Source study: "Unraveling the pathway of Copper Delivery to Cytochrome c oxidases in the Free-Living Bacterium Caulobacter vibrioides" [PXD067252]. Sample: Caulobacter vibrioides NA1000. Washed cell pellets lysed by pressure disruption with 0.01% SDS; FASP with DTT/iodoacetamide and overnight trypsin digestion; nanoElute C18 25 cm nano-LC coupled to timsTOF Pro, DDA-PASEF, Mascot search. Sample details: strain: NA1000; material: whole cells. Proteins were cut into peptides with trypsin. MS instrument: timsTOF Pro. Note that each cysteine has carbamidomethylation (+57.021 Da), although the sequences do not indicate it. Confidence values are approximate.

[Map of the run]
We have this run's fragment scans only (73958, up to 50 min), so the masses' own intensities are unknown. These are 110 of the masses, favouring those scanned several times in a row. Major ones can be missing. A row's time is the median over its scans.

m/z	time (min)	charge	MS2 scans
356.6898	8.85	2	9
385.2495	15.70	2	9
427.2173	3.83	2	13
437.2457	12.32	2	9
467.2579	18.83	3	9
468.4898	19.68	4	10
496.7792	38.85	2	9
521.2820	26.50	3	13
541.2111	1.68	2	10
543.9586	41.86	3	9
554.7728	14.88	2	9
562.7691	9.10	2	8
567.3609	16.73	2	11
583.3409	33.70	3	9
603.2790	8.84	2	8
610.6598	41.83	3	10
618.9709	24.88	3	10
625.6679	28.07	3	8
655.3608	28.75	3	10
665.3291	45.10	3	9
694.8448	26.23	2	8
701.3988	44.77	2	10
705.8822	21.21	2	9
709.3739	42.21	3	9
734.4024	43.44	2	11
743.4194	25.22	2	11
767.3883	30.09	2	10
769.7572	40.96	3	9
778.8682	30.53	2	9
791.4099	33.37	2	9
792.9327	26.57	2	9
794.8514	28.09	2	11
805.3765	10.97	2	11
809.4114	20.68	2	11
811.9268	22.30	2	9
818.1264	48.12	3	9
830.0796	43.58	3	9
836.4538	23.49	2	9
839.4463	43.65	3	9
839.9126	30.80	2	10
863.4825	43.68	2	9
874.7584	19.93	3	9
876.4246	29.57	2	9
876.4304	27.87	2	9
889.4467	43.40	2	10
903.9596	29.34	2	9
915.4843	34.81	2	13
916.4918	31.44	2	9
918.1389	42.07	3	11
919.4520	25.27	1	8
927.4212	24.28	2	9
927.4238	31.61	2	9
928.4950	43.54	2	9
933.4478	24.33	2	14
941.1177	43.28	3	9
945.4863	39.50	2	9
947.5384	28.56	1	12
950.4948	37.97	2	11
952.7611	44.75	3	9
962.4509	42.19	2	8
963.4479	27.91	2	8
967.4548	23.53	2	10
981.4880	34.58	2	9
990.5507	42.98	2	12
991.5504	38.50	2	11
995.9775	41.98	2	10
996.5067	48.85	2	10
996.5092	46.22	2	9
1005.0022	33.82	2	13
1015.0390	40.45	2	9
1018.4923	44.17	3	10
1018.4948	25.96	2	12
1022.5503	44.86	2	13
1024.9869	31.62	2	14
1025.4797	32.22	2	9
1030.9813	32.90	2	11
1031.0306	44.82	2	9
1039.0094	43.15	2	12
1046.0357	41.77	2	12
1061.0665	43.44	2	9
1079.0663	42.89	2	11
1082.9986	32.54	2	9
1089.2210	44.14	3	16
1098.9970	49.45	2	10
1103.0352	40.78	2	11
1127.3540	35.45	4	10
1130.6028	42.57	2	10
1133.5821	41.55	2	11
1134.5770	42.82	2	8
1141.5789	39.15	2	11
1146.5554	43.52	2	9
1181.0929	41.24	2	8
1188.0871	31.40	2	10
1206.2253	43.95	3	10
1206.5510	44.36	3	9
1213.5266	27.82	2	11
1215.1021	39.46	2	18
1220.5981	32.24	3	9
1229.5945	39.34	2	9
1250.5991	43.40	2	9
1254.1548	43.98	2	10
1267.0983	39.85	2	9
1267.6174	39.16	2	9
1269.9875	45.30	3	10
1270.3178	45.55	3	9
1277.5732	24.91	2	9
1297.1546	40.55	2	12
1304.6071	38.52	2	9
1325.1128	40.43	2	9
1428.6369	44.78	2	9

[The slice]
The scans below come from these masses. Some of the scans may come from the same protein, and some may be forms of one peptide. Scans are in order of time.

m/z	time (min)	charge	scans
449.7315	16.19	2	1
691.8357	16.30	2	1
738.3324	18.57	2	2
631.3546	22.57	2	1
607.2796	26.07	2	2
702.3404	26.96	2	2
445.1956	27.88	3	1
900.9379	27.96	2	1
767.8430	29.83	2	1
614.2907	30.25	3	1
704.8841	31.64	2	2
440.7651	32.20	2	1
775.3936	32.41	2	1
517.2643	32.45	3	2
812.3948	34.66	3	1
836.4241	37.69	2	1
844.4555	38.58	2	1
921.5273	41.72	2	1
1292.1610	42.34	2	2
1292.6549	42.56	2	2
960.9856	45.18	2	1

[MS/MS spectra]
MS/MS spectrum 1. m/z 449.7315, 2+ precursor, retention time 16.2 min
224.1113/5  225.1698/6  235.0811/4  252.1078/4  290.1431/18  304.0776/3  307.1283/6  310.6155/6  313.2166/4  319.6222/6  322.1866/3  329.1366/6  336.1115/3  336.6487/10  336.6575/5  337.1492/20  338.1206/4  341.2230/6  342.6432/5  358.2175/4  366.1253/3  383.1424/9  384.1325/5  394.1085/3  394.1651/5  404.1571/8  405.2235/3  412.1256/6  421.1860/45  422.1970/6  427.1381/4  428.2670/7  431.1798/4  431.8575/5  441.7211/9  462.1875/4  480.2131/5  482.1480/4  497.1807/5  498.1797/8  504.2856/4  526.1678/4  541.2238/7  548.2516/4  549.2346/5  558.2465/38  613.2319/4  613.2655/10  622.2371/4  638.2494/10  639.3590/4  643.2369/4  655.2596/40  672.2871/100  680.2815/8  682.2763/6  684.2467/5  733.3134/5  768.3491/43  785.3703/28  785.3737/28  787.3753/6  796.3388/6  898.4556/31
Possible peptides:
  LLNHMDR	very high, 99%
Protein: Cyclohexanone monooxygenase (CCNA_02652, A0A0H3CB53)
Peaks accounted for: y5 at 672.2871 | y3 at 421.1860 | y6-NH3 at 768.3491 | y5-NH3 at 655.2596 | y4 at 558.2465 | p at 898.4556 | y6 at 785.3737 | y2 at 290.1431 | y5++ at 336.6487 | internal NHMD at 498.1797 | y3-NH3 at 404.1571 | y4-NH3 at 541.2238 | b3 at 341.2230 | internal HMD at 384.1325 | internal NH at 252.1078

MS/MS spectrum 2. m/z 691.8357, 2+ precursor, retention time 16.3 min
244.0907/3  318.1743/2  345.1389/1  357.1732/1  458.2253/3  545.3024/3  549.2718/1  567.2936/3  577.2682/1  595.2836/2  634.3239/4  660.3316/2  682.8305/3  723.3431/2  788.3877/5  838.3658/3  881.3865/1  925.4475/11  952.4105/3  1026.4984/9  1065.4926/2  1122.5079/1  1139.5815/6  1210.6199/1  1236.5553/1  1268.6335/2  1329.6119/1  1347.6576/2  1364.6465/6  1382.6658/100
Possible peptides:
  DGAITHQDNLGNK	very high, 99%
Protein: Pirin-like protein CC_1473 (CC_1473, P58113)
Peaks accounted for: p at 1382.6658 | y8 at 925.4475 | y9 at 1026.4984 | y10 at 1139.5815 | y7 at 788.3877 | y12++ at 634.3239 | b3 at 244.0907 | y5 at 545.3024 | p-H2O++ at 682.8305 | b9 at 952.4105 | b8 at 838.3658 | b5 at 458.2253 | y3 at 318.1743 | y6 at 660.3316 | b6 at 595.2836 | b7 at 723.3431 | b10 at 1065.4926 | b11 at 1122.5079 | b6-H2O at 577.2682 | b4 at 357.1732 | b12 at 1236.5553 | y11 at 1210.6199

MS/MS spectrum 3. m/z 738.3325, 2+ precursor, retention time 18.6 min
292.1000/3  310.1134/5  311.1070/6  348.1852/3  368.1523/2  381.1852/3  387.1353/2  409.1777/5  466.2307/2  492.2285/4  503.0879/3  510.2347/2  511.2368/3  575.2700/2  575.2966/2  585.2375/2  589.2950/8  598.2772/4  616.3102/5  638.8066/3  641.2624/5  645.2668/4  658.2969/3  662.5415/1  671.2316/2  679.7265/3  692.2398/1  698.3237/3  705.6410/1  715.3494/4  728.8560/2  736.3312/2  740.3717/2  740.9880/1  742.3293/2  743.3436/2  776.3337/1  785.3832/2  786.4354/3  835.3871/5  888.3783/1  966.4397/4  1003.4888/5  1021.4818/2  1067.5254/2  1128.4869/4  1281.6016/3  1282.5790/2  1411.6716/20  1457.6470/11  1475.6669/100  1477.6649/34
Possible peptides:
  HGDVTMVM(+15.99)GPSGSGK	very high, 99%
Protein: ABC transporter ATP-binding protein (CCNA_02173, A0A0H3C9Q6)
Peaks accounted for: p at 1475.6669 | y7 at 589.2950 | b4 at 409.1777 | y9 at 835.3871 | y11-CH4SO at 1003.4888 | b6 at 641.2624 | b3 at 310.1134 | y10 at 966.4397 | b5-H2O at 492.2285 | b11 at 1128.4869 | y13 at 1281.6016 | b3-H2O at 292.1000 | y4 at 348.1852 | y8 at 736.3312 | b5 at 510.2347 | y12-NH3++ at 575.2700

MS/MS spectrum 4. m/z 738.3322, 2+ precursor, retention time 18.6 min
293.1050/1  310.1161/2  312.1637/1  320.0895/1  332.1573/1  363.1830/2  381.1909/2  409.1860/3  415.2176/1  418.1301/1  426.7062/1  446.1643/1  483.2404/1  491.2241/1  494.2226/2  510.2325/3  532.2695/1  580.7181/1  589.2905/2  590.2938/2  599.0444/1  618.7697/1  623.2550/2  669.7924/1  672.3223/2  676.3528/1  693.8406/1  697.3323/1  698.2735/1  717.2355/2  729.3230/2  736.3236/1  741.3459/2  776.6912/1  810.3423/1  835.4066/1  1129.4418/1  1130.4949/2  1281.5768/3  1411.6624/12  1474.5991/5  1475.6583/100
The same precursor as scan 3 and at about the same time. Shared peaks include scan 3's b3, b4, b5, y7, y8, y9 and y13.
Possible peptides:
  HGDVTMVM(+15.99)GPSGSGK	high, 90%
Protein: ABC transporter ATP-binding protein (CCNA_02173, A0A0H3C9Q6)
Peaks accounted for: p at 1475.6583 | b5 at 510.2325 | y13 at 1281.5768 | b4 at 409.1860 | b3 at 310.1161 | y7 at 589.2905 | p-H2O++ at 729.3230 | b6-H2O at 623.2550 | y9 at 835.4066 | y8 at 736.3236 | y6 at 532.2695 | y14++ at 669.7924

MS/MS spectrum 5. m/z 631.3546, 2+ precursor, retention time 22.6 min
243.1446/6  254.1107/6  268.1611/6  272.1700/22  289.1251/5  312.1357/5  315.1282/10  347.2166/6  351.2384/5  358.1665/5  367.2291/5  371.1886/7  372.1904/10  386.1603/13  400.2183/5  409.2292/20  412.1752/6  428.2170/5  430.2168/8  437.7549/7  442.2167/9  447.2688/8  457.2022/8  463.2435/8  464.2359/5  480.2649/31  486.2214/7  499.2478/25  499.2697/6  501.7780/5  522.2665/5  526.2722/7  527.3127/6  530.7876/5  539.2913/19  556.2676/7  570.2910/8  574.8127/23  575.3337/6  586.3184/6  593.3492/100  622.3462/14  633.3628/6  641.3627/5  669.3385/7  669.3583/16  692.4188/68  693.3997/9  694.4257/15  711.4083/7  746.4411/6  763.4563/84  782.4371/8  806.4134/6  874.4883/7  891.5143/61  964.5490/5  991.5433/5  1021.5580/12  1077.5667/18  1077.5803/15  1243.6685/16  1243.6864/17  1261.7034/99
Possible peptides:
  LAGEQAVLAHPR	very high, 99%
Protein: dTDP-4-dehydrorhamnose reductase (CCNA_03730, A0A0H3CFS1)
Peaks accounted for: y5 at 593.3492 | p at 1261.7034 | y7 at 763.4563 | y6 at 692.4188 | y8 at 891.5143 | y4 at 480.2649 | b5 at 499.2478 | y11++ at 574.8127 | y2 at 272.1700 | y3 at 409.2292 | y10++ at 539.2913 | b7 at 669.3583 | y10 at 1077.5803 | p-H2O++ at 622.3462 | internal GEQ at 315.1282 | b6 at 570.2910 | y4-NH3 at 463.2435 | b8 at 782.4371 | b4 at 371.1886 | y8-NH3 at 874.4883 | y9-H2O++ at 501.7780 | a7 at 641.3627

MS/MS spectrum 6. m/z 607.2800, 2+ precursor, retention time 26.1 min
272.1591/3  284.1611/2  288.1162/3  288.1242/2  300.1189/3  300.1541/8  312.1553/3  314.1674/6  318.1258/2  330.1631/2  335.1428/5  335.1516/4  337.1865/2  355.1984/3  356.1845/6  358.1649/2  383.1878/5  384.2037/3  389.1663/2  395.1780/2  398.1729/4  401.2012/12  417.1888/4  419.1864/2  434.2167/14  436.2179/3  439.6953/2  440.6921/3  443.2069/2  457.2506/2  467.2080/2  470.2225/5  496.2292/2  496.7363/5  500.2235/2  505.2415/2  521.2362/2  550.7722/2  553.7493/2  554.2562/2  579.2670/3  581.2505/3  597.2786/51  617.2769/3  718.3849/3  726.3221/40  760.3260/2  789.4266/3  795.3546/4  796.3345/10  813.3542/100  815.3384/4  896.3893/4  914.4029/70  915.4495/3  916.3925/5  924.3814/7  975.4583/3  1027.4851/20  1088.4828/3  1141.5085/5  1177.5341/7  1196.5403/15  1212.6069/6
Possible peptides:
  ADLTSEYVCR	very high, 99%
Protein: Cyclohexanone monooxygenase (CCNA_02652, A0A0H3CB53)
Peaks accounted for: y6 at 813.3542 | y7 at 914.4029 | y4 at 597.2786 | y5 at 726.3221 | y8 at 1027.4851 | y3 at 434.2167 | b4 at 401.2012 | y6-NH3 at 796.3345 | b3 at 300.1541 | b4-H2O at 383.1878 | b5-H2O at 470.2225 | y7-H2O at 896.3893 | y2 at 335.1516 | y6-H2O++ at 398.1729 | y3-NH3 at 417.1888 | internal DLT-H2O at 312.1553 | y4-H2O at 579.2670 | a3 at 272.1591 | b6 at 617.2769 | y8-H2O++ at 505.2415 | internal DLT at 330.1631 | y2-NH3 at 318.1258

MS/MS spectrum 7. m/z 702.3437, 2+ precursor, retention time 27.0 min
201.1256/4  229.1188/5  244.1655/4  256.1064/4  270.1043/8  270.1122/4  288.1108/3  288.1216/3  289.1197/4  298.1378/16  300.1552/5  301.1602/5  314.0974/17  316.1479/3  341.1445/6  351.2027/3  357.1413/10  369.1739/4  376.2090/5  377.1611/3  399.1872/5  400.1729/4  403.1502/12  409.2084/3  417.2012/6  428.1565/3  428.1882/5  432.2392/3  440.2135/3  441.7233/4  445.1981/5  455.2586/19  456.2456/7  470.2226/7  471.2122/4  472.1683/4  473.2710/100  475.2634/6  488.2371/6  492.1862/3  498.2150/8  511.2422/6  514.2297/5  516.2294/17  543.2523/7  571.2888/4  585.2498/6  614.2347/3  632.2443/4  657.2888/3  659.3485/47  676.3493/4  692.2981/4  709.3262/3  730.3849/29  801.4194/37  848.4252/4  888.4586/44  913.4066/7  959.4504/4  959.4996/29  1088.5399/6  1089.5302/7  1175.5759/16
Possible peptides:
  LDSEASAAWPQTK	very high, 99%
Protein: Hot dog superfamily protein (CCNA_00216, A0A0H3C5E6)
Peaks accounted for: y4 at 473.2710 | y5 at 659.3485 | y8 at 888.4586 | y7 at 801.4194 | y9 at 959.4996 | y6 at 730.3849 | y4-H2O at 455.2586 | b5 at 516.2294 | b3-H2O at 298.1378 | y11 at 1175.5759 | b5-H2O at 498.2150 | b9-H2O at 913.4066 | y4-NH3 at 456.2456 | a5 at 488.2371 | b6-H2O at 585.2498 | a4 at 417.2012 | y10 at 1088.5399 | b2 at 229.1188 | b4 at 445.1981 | a2 at 201.1256 | b3 at 316.1479 | internal SEA at 288.1216

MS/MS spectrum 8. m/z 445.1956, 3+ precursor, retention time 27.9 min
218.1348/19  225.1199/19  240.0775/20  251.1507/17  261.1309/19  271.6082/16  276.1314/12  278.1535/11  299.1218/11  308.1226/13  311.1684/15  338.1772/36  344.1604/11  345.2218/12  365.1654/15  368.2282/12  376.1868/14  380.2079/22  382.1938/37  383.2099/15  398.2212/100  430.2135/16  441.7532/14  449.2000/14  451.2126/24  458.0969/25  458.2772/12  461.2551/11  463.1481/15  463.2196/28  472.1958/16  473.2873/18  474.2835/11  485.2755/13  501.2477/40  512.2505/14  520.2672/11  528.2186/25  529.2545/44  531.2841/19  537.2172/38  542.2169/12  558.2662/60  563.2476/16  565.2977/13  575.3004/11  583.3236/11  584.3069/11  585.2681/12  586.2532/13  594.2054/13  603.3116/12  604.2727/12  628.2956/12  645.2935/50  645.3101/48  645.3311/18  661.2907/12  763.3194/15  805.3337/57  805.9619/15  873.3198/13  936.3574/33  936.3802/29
Possible peptides:
  FLHMCSGYYR	high, 90%
Protein: Cyclohexanone monooxygenase (CCNA_02652, A0A0H3CB53)
Peaks accounted for: b3 at 398.2212 | y4 at 558.2662 | y6 at 805.3337 | y5 at 645.2935 | b4 at 529.2545 | y3 at 501.2477 | y8++ at 537.2172 | y2 at 338.1772 | y7 at 936.3802 | y8-H2O++ at 528.2186 | b3-H2O at 380.2079 | internal SGY at 308.1226 | internal LHMC at 542.2169

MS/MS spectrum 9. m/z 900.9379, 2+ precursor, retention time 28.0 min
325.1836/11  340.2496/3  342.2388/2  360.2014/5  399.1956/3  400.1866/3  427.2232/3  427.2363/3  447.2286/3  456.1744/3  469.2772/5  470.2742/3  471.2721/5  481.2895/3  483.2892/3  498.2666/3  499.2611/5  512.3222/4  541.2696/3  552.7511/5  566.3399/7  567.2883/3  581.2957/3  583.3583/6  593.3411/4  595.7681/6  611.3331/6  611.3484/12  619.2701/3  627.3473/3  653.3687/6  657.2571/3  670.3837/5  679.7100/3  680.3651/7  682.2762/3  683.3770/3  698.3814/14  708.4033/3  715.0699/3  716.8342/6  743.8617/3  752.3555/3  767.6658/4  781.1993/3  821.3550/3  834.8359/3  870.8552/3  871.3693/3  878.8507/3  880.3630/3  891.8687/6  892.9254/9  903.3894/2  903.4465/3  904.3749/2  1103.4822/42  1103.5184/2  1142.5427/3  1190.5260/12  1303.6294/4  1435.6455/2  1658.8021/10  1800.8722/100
Possible peptides:
  AAGVAGALSPANCDVSGQR	high, 90%
Protein: TonB-dependent receptor (CCNA_00185, A0A0H3C662)
Peaks accounted for: p at 1800.8722 | y10 at 1103.4822 | b9 at 698.3814 | y11 at 1190.5260 | b8 at 611.3484 | y17 at 1658.8021 | b9-H2O at 680.3651 | y11++ at 595.7681 | a8 at 583.3583 | y3 at 360.2014 | b8-H2O at 593.3411 | y12 at 1303.6294 | y7 at 821.3550 | b7 at 498.2666 | a7 at 470.2742 | b6 at 427.2363 | y4 at 447.2286

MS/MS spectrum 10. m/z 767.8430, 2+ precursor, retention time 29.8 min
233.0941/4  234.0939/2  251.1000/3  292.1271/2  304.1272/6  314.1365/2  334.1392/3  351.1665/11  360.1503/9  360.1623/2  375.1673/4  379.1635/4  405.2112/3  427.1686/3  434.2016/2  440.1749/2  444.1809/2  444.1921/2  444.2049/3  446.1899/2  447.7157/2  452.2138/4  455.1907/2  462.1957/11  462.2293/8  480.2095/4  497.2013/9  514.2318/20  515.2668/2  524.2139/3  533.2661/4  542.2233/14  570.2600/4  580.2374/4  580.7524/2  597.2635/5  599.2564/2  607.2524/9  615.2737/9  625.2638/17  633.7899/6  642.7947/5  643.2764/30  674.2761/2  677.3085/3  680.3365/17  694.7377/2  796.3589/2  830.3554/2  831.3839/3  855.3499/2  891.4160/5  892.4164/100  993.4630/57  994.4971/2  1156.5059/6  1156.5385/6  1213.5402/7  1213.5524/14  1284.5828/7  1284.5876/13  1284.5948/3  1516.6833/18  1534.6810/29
Possible peptides:
  YSAGYTPDFAGTER	very high, 99%
Protein: Cyclohexanone monooxygenase (CCNA_02652, A0A0H3CB53)
Peaks accounted for: y8 at 892.4164 | y9 at 993.4630 | b6 at 643.2764 | p at 1534.6810 | a5 at 514.2318 | y6 at 680.3365 | b6-H2O at 625.2638 | b5 at 542.2233 | y11 at 1213.5524 | y12 at 1284.5876 | a4 at 351.1665 | a6 at 615.2737 | y4 at 462.2293 | b3-H2O at 304.1272 | y10 at 1156.5385 | y12-H2O++ at 633.7899 | y12++ at 642.7947 | b4 at 379.1635 | y5 at 533.2661 | y10-NH3++ at 570.2600 | b2-H2O at 233.0941 | b5-H2O at 524.2139 | y13-H2O++ at 677.3085 | y3 at 405.2112 | b2 at 251.1000 | internal DFA at 334.1392 | b8 at 855.3499 | internal AGY at 292.1271 | internal TPD at 314.1365 | y5-H2O at 515.2668

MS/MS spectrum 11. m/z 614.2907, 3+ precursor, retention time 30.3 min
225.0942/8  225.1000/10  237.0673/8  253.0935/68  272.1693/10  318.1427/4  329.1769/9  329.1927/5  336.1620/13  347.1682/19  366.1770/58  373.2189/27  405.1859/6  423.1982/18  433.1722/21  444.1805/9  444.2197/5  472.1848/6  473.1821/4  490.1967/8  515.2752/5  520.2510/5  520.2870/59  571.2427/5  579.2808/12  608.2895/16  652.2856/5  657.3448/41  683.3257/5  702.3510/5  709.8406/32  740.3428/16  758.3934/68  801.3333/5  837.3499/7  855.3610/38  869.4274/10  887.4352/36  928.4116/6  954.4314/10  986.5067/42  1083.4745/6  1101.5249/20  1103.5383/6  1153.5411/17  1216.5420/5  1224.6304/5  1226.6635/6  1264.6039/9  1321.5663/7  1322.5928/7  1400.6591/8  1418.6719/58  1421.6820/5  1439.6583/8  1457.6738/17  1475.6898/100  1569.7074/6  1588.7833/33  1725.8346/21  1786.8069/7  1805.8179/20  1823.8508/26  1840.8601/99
Possible peptides:
  DHLGPGYDVETHFTPR	very high, 99%
Protein: Cyclohexanone monooxygenase (CCNA_02652, A0A0H3CB53)
Peaks accounted for: y13 at 1475.6898 | p at 1840.8601 | b2 at 253.0935 | y6 at 758.3934 | y4 at 520.2870 | b3 at 366.1770 | y12 at 1418.6719 | y8 at 986.5067 | y5 at 657.3448 | b8 at 855.3610 | y7 at 887.4352 | y14 at 1588.7833 | y12++ at 709.8406 | y3 at 373.2189 | y15 at 1725.8346 | internal PGYD at 433.1722 | y9 at 1101.5249 | b4 at 423.1982 | y13-H2O at 1457.6738 | b7 at 740.3428 | p-H2O+++ at 608.2895 | y2 at 272.1693 | a2 at 225.1000 | b9 at 954.4314 | y7-H2O at 869.4274 | y5++ at 329.1769 | y10 at 1264.6039 | y12-H2O at 1400.6591 | b8-H2O at 837.3499 | b12 at 1321.5663 | b14 at 1569.7074 | b10 at 1083.4745 | b4-H2O at 405.1859 | y7++ at 444.2197 | b5 at 520.2510 | b12-H2O++ at 652.2856 | internal PGY at 318.1427

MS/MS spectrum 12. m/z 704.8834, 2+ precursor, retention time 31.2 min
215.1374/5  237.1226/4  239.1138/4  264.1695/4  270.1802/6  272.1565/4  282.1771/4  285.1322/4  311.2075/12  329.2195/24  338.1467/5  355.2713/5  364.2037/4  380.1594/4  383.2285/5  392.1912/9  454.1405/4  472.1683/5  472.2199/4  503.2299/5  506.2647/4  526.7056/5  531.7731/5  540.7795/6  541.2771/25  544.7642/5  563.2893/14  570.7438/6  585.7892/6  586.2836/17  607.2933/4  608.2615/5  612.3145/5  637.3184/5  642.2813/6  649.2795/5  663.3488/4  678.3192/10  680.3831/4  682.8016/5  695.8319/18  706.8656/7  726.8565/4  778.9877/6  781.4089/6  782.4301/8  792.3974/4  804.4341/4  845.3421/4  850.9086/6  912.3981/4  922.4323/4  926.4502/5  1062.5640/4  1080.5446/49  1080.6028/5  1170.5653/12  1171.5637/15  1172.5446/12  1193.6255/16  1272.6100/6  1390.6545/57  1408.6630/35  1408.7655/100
Possible peptides:
  SKLPAMTAYGITR	high, 90%
Protein: Cyclohexanone monooxygenase (CCNA_02652, A0A0H3CB53)
Peaks accounted for: p at 1408.7655 | y10 at 1080.5446 | b3 at 329.2195 | y11 at 1193.6255 | b3-H2O at 311.2075 | b8-H2O at 782.4301 | y7 at 781.4089 | y10++ at 540.7795 | y10-H2O++ at 531.7731 | internal PAMTA at 472.2199 | y6-NH3 at 663.3488 | y6 at 680.3831

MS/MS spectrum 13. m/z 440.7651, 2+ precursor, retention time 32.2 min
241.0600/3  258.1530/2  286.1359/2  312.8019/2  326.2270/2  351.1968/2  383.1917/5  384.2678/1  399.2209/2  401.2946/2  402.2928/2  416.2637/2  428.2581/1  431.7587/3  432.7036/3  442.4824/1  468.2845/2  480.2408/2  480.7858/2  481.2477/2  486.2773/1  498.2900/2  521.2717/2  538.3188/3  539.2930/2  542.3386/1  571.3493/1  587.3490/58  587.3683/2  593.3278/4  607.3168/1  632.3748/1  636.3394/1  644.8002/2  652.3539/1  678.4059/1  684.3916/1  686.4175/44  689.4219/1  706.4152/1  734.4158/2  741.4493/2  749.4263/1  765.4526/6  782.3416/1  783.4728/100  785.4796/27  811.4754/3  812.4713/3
Possible peptides:
  PPVGELLR	very high, 99%
Protein: Hot dog superfamily protein (CCNA_00216, A0A0H3C5E6)
Peaks accounted for: y7 at 783.4728 | y5 at 587.3490 | y6 at 686.4175 | y7-H2O at 765.4526 | internal PVGE at 383.1917 | b6 at 593.3278 | p-H2O++ at 431.7587 | y3 at 401.2946 | b4 at 351.1968 | internal VGEL at 399.2209 | b5 at 480.2408 | y3-NH3 at 384.2678 | b7 at 706.4152

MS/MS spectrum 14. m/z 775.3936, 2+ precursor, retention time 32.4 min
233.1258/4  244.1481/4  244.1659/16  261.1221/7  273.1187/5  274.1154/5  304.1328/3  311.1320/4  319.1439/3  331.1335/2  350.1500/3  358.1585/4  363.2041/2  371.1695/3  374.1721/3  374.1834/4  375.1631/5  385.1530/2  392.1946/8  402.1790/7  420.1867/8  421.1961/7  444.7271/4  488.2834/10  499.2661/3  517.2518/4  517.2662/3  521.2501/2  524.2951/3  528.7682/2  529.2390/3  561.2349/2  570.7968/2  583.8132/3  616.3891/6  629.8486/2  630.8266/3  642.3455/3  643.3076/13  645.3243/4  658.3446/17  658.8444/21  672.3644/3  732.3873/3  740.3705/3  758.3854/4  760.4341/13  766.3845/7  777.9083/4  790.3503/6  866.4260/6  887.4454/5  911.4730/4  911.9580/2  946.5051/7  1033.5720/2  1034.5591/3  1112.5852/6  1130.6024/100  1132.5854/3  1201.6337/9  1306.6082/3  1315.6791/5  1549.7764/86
Possible peptides:
  SFGGAPSWGSKPFPK	very high, 99%
Protein: Pirin-like protein CC_1473 (CC_1473, P58113)
Peaks accounted for: y10 at 1130.6024 | p at 1549.7764 | y13++ M+1 at 658.8444 | y13++ at 658.3446 | y2 at 244.1659 | y7 at 760.4341 | y4 at 488.2834 | y11 at 1201.6337 | a5 at 392.1946 | b5 at 420.1867 | y8 at 946.5051 | b5-H2O at 402.1790 | p-H2O++ at 766.3845 | b8 at 790.3503 | y10-H2O at 1112.5852 | y5 at 616.3891 | y13 at 1315.6791 | b3-H2O at 274.1154 | b13 at 1306.6082 | internal PSW at 371.1695

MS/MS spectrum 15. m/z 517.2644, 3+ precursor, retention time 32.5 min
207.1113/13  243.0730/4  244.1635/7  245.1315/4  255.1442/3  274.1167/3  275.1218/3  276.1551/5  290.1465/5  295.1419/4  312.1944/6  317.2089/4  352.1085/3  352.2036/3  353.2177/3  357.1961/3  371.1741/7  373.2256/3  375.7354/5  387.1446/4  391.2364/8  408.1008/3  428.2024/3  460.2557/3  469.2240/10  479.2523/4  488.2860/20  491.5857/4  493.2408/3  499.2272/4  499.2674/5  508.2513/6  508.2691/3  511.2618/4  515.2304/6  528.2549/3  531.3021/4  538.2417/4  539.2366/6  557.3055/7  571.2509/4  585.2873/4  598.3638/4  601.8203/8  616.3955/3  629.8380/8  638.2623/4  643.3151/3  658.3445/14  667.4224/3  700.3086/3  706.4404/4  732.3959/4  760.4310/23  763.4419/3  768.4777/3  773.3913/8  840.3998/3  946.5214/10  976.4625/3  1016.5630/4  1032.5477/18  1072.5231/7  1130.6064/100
Same neutral mass as scan 14, in a different charge state and at about the same time. Recurring here: that scan's y2, y4, y7, y8, y10 and y13++.
Possible peptides:
  SFGGAPSWGSKPFPK	very high, 99%
Protein: Pirin-like protein CC_1473 (CC_1473, P58113)
Peaks accounted for: y10 at 1130.6064 | y7 at 760.4310 | y4 at 488.2860 | y13++ at 658.3445 | a2 at 207.1113 | y8 at 946.5214 | y3 at 391.2364 | y12++ at 629.8380 | y2 at 244.1635 | internal PSW at 371.1741 | b6-H2O at 499.2272 | p-H2O+++ at 511.2618 | b3-H2O at 274.1167 | internal SKPF at 460.2557 | y3-H2O at 373.2256 | y6++ at 352.2036 | y9-H2O++ at 508.2691

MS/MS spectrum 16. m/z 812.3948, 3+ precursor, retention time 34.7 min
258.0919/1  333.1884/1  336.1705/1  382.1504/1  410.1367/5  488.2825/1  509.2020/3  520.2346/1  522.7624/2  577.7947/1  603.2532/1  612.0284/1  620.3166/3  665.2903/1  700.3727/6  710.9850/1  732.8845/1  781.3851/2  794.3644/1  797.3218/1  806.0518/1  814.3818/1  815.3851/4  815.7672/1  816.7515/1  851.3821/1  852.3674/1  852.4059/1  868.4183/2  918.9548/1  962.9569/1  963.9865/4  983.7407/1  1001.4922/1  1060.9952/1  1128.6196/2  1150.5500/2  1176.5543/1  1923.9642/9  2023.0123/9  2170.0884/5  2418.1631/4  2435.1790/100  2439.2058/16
Possible peptides:
  RPPPGDACWIGGDLKDPDLAER	high, 90%
Protein: NADH-ubiquinone oxidoreductase (CCNA_03538, A0A0H3CF78)
Peaks accounted for: p at 2435.1790 | y6 at 700.3727 | y7 at 815.3851 | b6 at 620.3166 | b16++ at 868.4183 | b10 at 1150.5500 | y4 at 488.2825 | b8 at 851.3821 | y10-NH3++ at 577.7947

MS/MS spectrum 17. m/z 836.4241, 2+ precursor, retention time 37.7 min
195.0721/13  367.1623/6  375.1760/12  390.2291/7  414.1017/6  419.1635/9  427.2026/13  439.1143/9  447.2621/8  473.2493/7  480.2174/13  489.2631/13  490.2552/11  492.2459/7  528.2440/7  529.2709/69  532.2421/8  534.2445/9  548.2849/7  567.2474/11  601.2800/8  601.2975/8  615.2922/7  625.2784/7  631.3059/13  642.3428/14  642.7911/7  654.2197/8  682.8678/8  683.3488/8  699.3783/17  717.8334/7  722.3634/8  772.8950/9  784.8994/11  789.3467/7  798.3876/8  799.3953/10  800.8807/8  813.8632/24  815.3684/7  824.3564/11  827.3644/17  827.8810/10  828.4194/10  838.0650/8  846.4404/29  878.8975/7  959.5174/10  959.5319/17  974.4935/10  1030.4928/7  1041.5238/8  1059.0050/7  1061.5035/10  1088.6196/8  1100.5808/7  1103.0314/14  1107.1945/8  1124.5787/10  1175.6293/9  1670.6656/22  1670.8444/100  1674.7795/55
Possible peptides:
  GAGGPSASQLFGIGPAER	high, 90%
Protein: Flagellar hook-associated protein 1 (flaN, A0A0H3C503)
Peaks accounted for: y5 at 529.2709 | y8 at 846.4404 | y9 at 959.5319 | y7 at 699.3783 | b7-H2O at 480.2174 | b8-H2O at 567.2474 | y17-NH3++ at 799.3953 | b12 at 1030.4928

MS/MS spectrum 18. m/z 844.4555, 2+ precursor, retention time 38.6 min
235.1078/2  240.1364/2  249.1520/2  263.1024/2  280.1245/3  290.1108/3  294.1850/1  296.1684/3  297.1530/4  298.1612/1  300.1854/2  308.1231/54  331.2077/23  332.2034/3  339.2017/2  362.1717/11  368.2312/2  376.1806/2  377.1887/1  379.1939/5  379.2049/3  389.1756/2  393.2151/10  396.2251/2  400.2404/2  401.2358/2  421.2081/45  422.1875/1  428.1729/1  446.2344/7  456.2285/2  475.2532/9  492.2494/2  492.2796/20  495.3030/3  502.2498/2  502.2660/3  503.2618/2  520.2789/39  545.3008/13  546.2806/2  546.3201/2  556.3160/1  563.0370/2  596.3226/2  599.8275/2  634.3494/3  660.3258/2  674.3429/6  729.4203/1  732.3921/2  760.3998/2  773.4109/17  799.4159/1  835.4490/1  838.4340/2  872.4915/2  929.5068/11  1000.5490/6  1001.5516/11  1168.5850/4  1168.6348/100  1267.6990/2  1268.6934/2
Possible peptides:
  SGYLVPAAGVVEVN(+0.98)GVR	very high, 99%
Protein: Pirin-like protein CC_1473 (CC_1473, P58113)
Peaks accounted for: y12 at 1168.6348 | b3 at 308.1231 | b4 at 421.2081 | b5 at 520.2789 | y3 at 331.2077 | a5 at 492.2796 | y7 at 773.4109 | y5 at 545.3008 | y9 at 929.5068 | a4 at 393.2151 | y4 at 446.2344 | y6 at 674.3429 | y10 at 1000.5490 | internal PAAG at 297.1530 | y13++ at 634.3494 | b5-H2O at 502.2660 | b3-H2O at 290.1108 | a3 at 280.1245 | y13 M+1 at 1268.6934 | y13 at 1267.6990 | internal PAAGV at 396.2251 | internal VPAA at 339.2017 | y8 at 872.4915 | p-H2O++ at 835.4490

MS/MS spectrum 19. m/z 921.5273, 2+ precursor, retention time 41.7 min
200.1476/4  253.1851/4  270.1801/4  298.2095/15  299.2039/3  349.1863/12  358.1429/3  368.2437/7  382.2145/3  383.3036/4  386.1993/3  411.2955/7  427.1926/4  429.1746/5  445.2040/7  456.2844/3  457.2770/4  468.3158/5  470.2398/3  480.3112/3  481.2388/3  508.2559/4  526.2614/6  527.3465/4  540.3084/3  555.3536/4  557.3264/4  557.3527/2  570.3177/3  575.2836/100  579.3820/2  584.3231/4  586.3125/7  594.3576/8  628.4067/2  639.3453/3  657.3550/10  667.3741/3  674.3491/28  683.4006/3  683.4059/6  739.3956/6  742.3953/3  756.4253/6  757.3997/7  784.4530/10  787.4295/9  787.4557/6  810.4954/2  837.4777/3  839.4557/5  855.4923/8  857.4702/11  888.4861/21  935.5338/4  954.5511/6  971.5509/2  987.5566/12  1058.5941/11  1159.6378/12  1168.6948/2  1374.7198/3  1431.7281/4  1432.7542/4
Possible peptides:
  VVVIGSGATAVTLVPEMAK	very high, 99%
Protein: Cyclohexanone monooxygenase (CCNA_02652, A0A0H3CB53)
Peaks accounted for: y5 at 575.2836 | y6 at 674.3491 | y8 at 888.4861 | b3 at 298.2095 | y11 at 1159.6378 | y9 at 987.5566 | y3 at 349.1863 | y10 at 1058.5941 | b9 at 784.4530 | y7 at 787.4295 | b10 at 855.4923 | b7-H2O at 594.3576 | b4 at 411.2955 | b8 at 683.4059 | b11 at 954.5511 | b5 at 468.3158 | y15 at 1431.7281 | internal VIG at 270.1801 | b6 at 555.3536 | b10-H2O at 837.4777 | internal PEM at 358.1429 | y14 at 1374.7198 | b13 at 1168.6948

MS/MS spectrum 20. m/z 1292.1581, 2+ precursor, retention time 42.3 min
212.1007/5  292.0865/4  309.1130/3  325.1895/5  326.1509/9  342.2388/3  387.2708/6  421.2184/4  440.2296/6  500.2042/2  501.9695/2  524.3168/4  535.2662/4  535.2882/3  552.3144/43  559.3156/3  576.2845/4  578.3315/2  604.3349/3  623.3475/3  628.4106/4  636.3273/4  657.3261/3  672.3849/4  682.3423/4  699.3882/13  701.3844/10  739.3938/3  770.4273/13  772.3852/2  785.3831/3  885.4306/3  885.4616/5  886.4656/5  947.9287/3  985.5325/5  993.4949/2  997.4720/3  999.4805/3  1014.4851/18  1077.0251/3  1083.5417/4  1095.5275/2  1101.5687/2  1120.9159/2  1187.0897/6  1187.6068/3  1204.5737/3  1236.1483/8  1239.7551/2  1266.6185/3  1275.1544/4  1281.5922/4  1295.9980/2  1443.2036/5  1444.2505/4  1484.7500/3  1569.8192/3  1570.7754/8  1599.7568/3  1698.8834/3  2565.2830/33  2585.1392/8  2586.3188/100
Possible peptides:
  NPNLIFADEPTSALDGENGQIVIR	high, 90%
Protein: ABC transporter ATP-binding protein (CCNA_02173, A0A0H3C9Q6)
Peaks accounted for: b5 at 552.3144 | b9 at 1014.4851 | b6 at 699.3882 | b7 at 770.4273 | b3 at 326.1509 | y3 at 387.2708 | b8 M+1 at 886.4656 | b8 at 885.4616 | internal PNL at 325.1895 | b2 at 212.1007 | y9 at 985.5325 | y5 at 628.4106 | y10-NH3 at 1083.5417 | a5 at 524.3168 | b12-H2O at 1281.5922 | b4-H2O at 421.2184 | b6-NH3 at 682.3423 | b9-NH3 at 997.4720 | b5-NH3 at 535.2882 | y15 at 1569.8192 | y16 at 1698.8834

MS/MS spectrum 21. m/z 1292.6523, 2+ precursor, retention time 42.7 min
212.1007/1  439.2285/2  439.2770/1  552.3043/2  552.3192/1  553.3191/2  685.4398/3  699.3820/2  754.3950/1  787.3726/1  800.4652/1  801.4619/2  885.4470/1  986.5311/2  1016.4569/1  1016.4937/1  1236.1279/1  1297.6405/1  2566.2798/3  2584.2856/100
Relative to scan 20, this peptide measures about 0.99 Da heavier. Shared peaks include scan 20's b2, b5, b6 and b8. Shifted by that mass: that scan's y9 to 986.5311.
Possible peptides:
  NPNLIFADEPTSALDGEN(+0.98)GQIVIR	high, 90%
Protein: ABC transporter ATP-binding protein (CCNA_02173, A0A0H3C9Q6)
Peaks accounted for: p at 2584.2856 | y6 at 685.4398 | b6 at 699.3820 | y9 at 986.5311 | b4 at 439.2285 | y7 at 800.4652 | b5 at 552.3192 | b2 at 212.1007 | b8 at 885.4470

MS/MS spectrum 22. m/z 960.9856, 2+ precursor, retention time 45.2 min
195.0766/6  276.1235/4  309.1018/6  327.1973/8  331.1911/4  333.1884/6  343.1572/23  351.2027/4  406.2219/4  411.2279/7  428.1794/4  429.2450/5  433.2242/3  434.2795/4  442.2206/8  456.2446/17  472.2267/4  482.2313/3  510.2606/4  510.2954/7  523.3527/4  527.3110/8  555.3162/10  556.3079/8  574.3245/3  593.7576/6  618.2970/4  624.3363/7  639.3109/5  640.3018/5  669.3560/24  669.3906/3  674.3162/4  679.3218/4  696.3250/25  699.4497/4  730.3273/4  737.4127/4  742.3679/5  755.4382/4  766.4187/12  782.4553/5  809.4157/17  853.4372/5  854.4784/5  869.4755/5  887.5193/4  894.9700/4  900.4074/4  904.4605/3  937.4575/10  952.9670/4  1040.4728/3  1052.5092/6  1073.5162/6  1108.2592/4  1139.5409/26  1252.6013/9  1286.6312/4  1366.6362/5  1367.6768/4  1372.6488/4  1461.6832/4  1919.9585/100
Possible peptides:
  NIDLVNLSDQLGEFTSR	very high, 99%
Protein: Flagellar hook-associated protein 1 (flaN, A0A0H3C503)
Peaks accounted for: y10 at 1139.5409 | y6 at 696.3250 | b6 at 669.3560 | b3 at 343.1572 | b4 at 456.2446 | y7 at 809.4157 | y8 at 937.4575 | b5 at 555.3162 | y11 at 1252.6013 | y9 at 1052.5092 | b7 at 782.4553 | b8 at 869.4755 | y5 at 639.3109 | y12 at 1366.6362 | y16-H2O++ at 894.9700 | y4 at 510.2606 | y11-NH3++ at 618.2970

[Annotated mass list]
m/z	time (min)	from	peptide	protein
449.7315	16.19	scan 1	LLNHMDR	Cyclohexanone monooxygenase (A0A0H3CB53)
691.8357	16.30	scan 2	DGAITHQDNLGNK	CC_1473
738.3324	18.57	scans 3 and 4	HGDVTMVM(+15.99)GPSGSGK	ABC transporter ATP-binding protein (A0A0H3C9Q6)
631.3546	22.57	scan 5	LAGEQAVLAHPR	dTDP-4-dehydrorhamnose reductase (A0A0H3CFS1)
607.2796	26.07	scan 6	ADLTSEYVCR	Cyclohexanone monooxygenase (A0A0H3CB53)
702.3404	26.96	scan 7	LDSEASAAWPQTK	Hot dog superfamily protein (A0A0H3C5E6)
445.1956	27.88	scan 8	FLHMCSGYYR	Cyclohexanone monooxygenase (A0A0H3CB53)
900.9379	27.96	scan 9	AAGVAGALSPANCDVSGQR	TonB-dependent receptor (A0A0H3C662)
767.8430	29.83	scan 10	YSAGYTPDFAGTER	Cyclohexanone monooxygenase (A0A0H3CB53)
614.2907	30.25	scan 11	DHLGPGYDVETHFTPR	Cyclohexanone monooxygenase (A0A0H3CB53)
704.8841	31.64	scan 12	SKLPAMTAYGITR	Cyclohexanone monooxygenase (A0A0H3CB53)
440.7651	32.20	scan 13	PPVGELLR	Hot dog superfamily protein (A0A0H3C5E6)
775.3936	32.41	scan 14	SFGGAPSWGSKPFPK	CC_1473
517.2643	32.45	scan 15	SFGGAPSWGSKPFPK	CC_1473
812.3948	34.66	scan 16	RPPPGDACWIGGDLKDPDLAER	NADH-ubiquinone oxidoreductase (A0A0H3CF78)
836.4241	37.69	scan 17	GAGGPSASQLFGIGPAER	flaN
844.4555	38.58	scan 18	SGYLVPAAGVVEVN(+0.98)GVR	CC_1473
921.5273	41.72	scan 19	VVVIGSGATAVTLVPEMAK	Cyclohexanone monooxygenase (A0A0H3CB53)
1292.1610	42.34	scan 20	NPNLIFADEPTSALDGENGQIVIR	ABC transporter ATP-binding protein (A0A0H3C9Q6)
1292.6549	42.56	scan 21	NPNLIFADEPTSALDGEN(+0.98)GQIVIR	ABC transporter ATP-binding protein (A0A0H3C9Q6)
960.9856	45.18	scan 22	NIDLVNLSDQLGEFTSR	flaN

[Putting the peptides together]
- Scans 1, 6, 8, 10, 11, 12 and 19: 7 peptides of Cyclohexanone monooxygenase (CCNA_02652, A0A0H3CB53). These scans cover residues 134-157, 179-197, 227-239, 270-285 and 395-411 of its 498 residues.
- Scans 2, 14, 15 and 18: 3 peptides of Pirin-like protein CC_1473 (CC_1473, P58113). These scans cover residues 70-82, 122-136 and 185-201 of its 232 residues.
- Scans 3, 4, 20 and 21: 2 peptides of ABC transporter ATP-binding protein (CCNA_02173, A0A0H3C9Q6). These scans cover residues 42-56 and 172-195 of its 249 residues.
- Scans 7 and 13: 2 peptides of Hot dog superfamily protein (CCNA_00216, A0A0H3C5E6). These scans cover residues 55-67 and 80-87 of its 130 residues.
- Scans 17 and 22: 2 peptides of Flagellar hook-associated protein 1 (flaN, A0A0H3C503). These scans cover residues 281-297 and 535-552 of its 703 residues.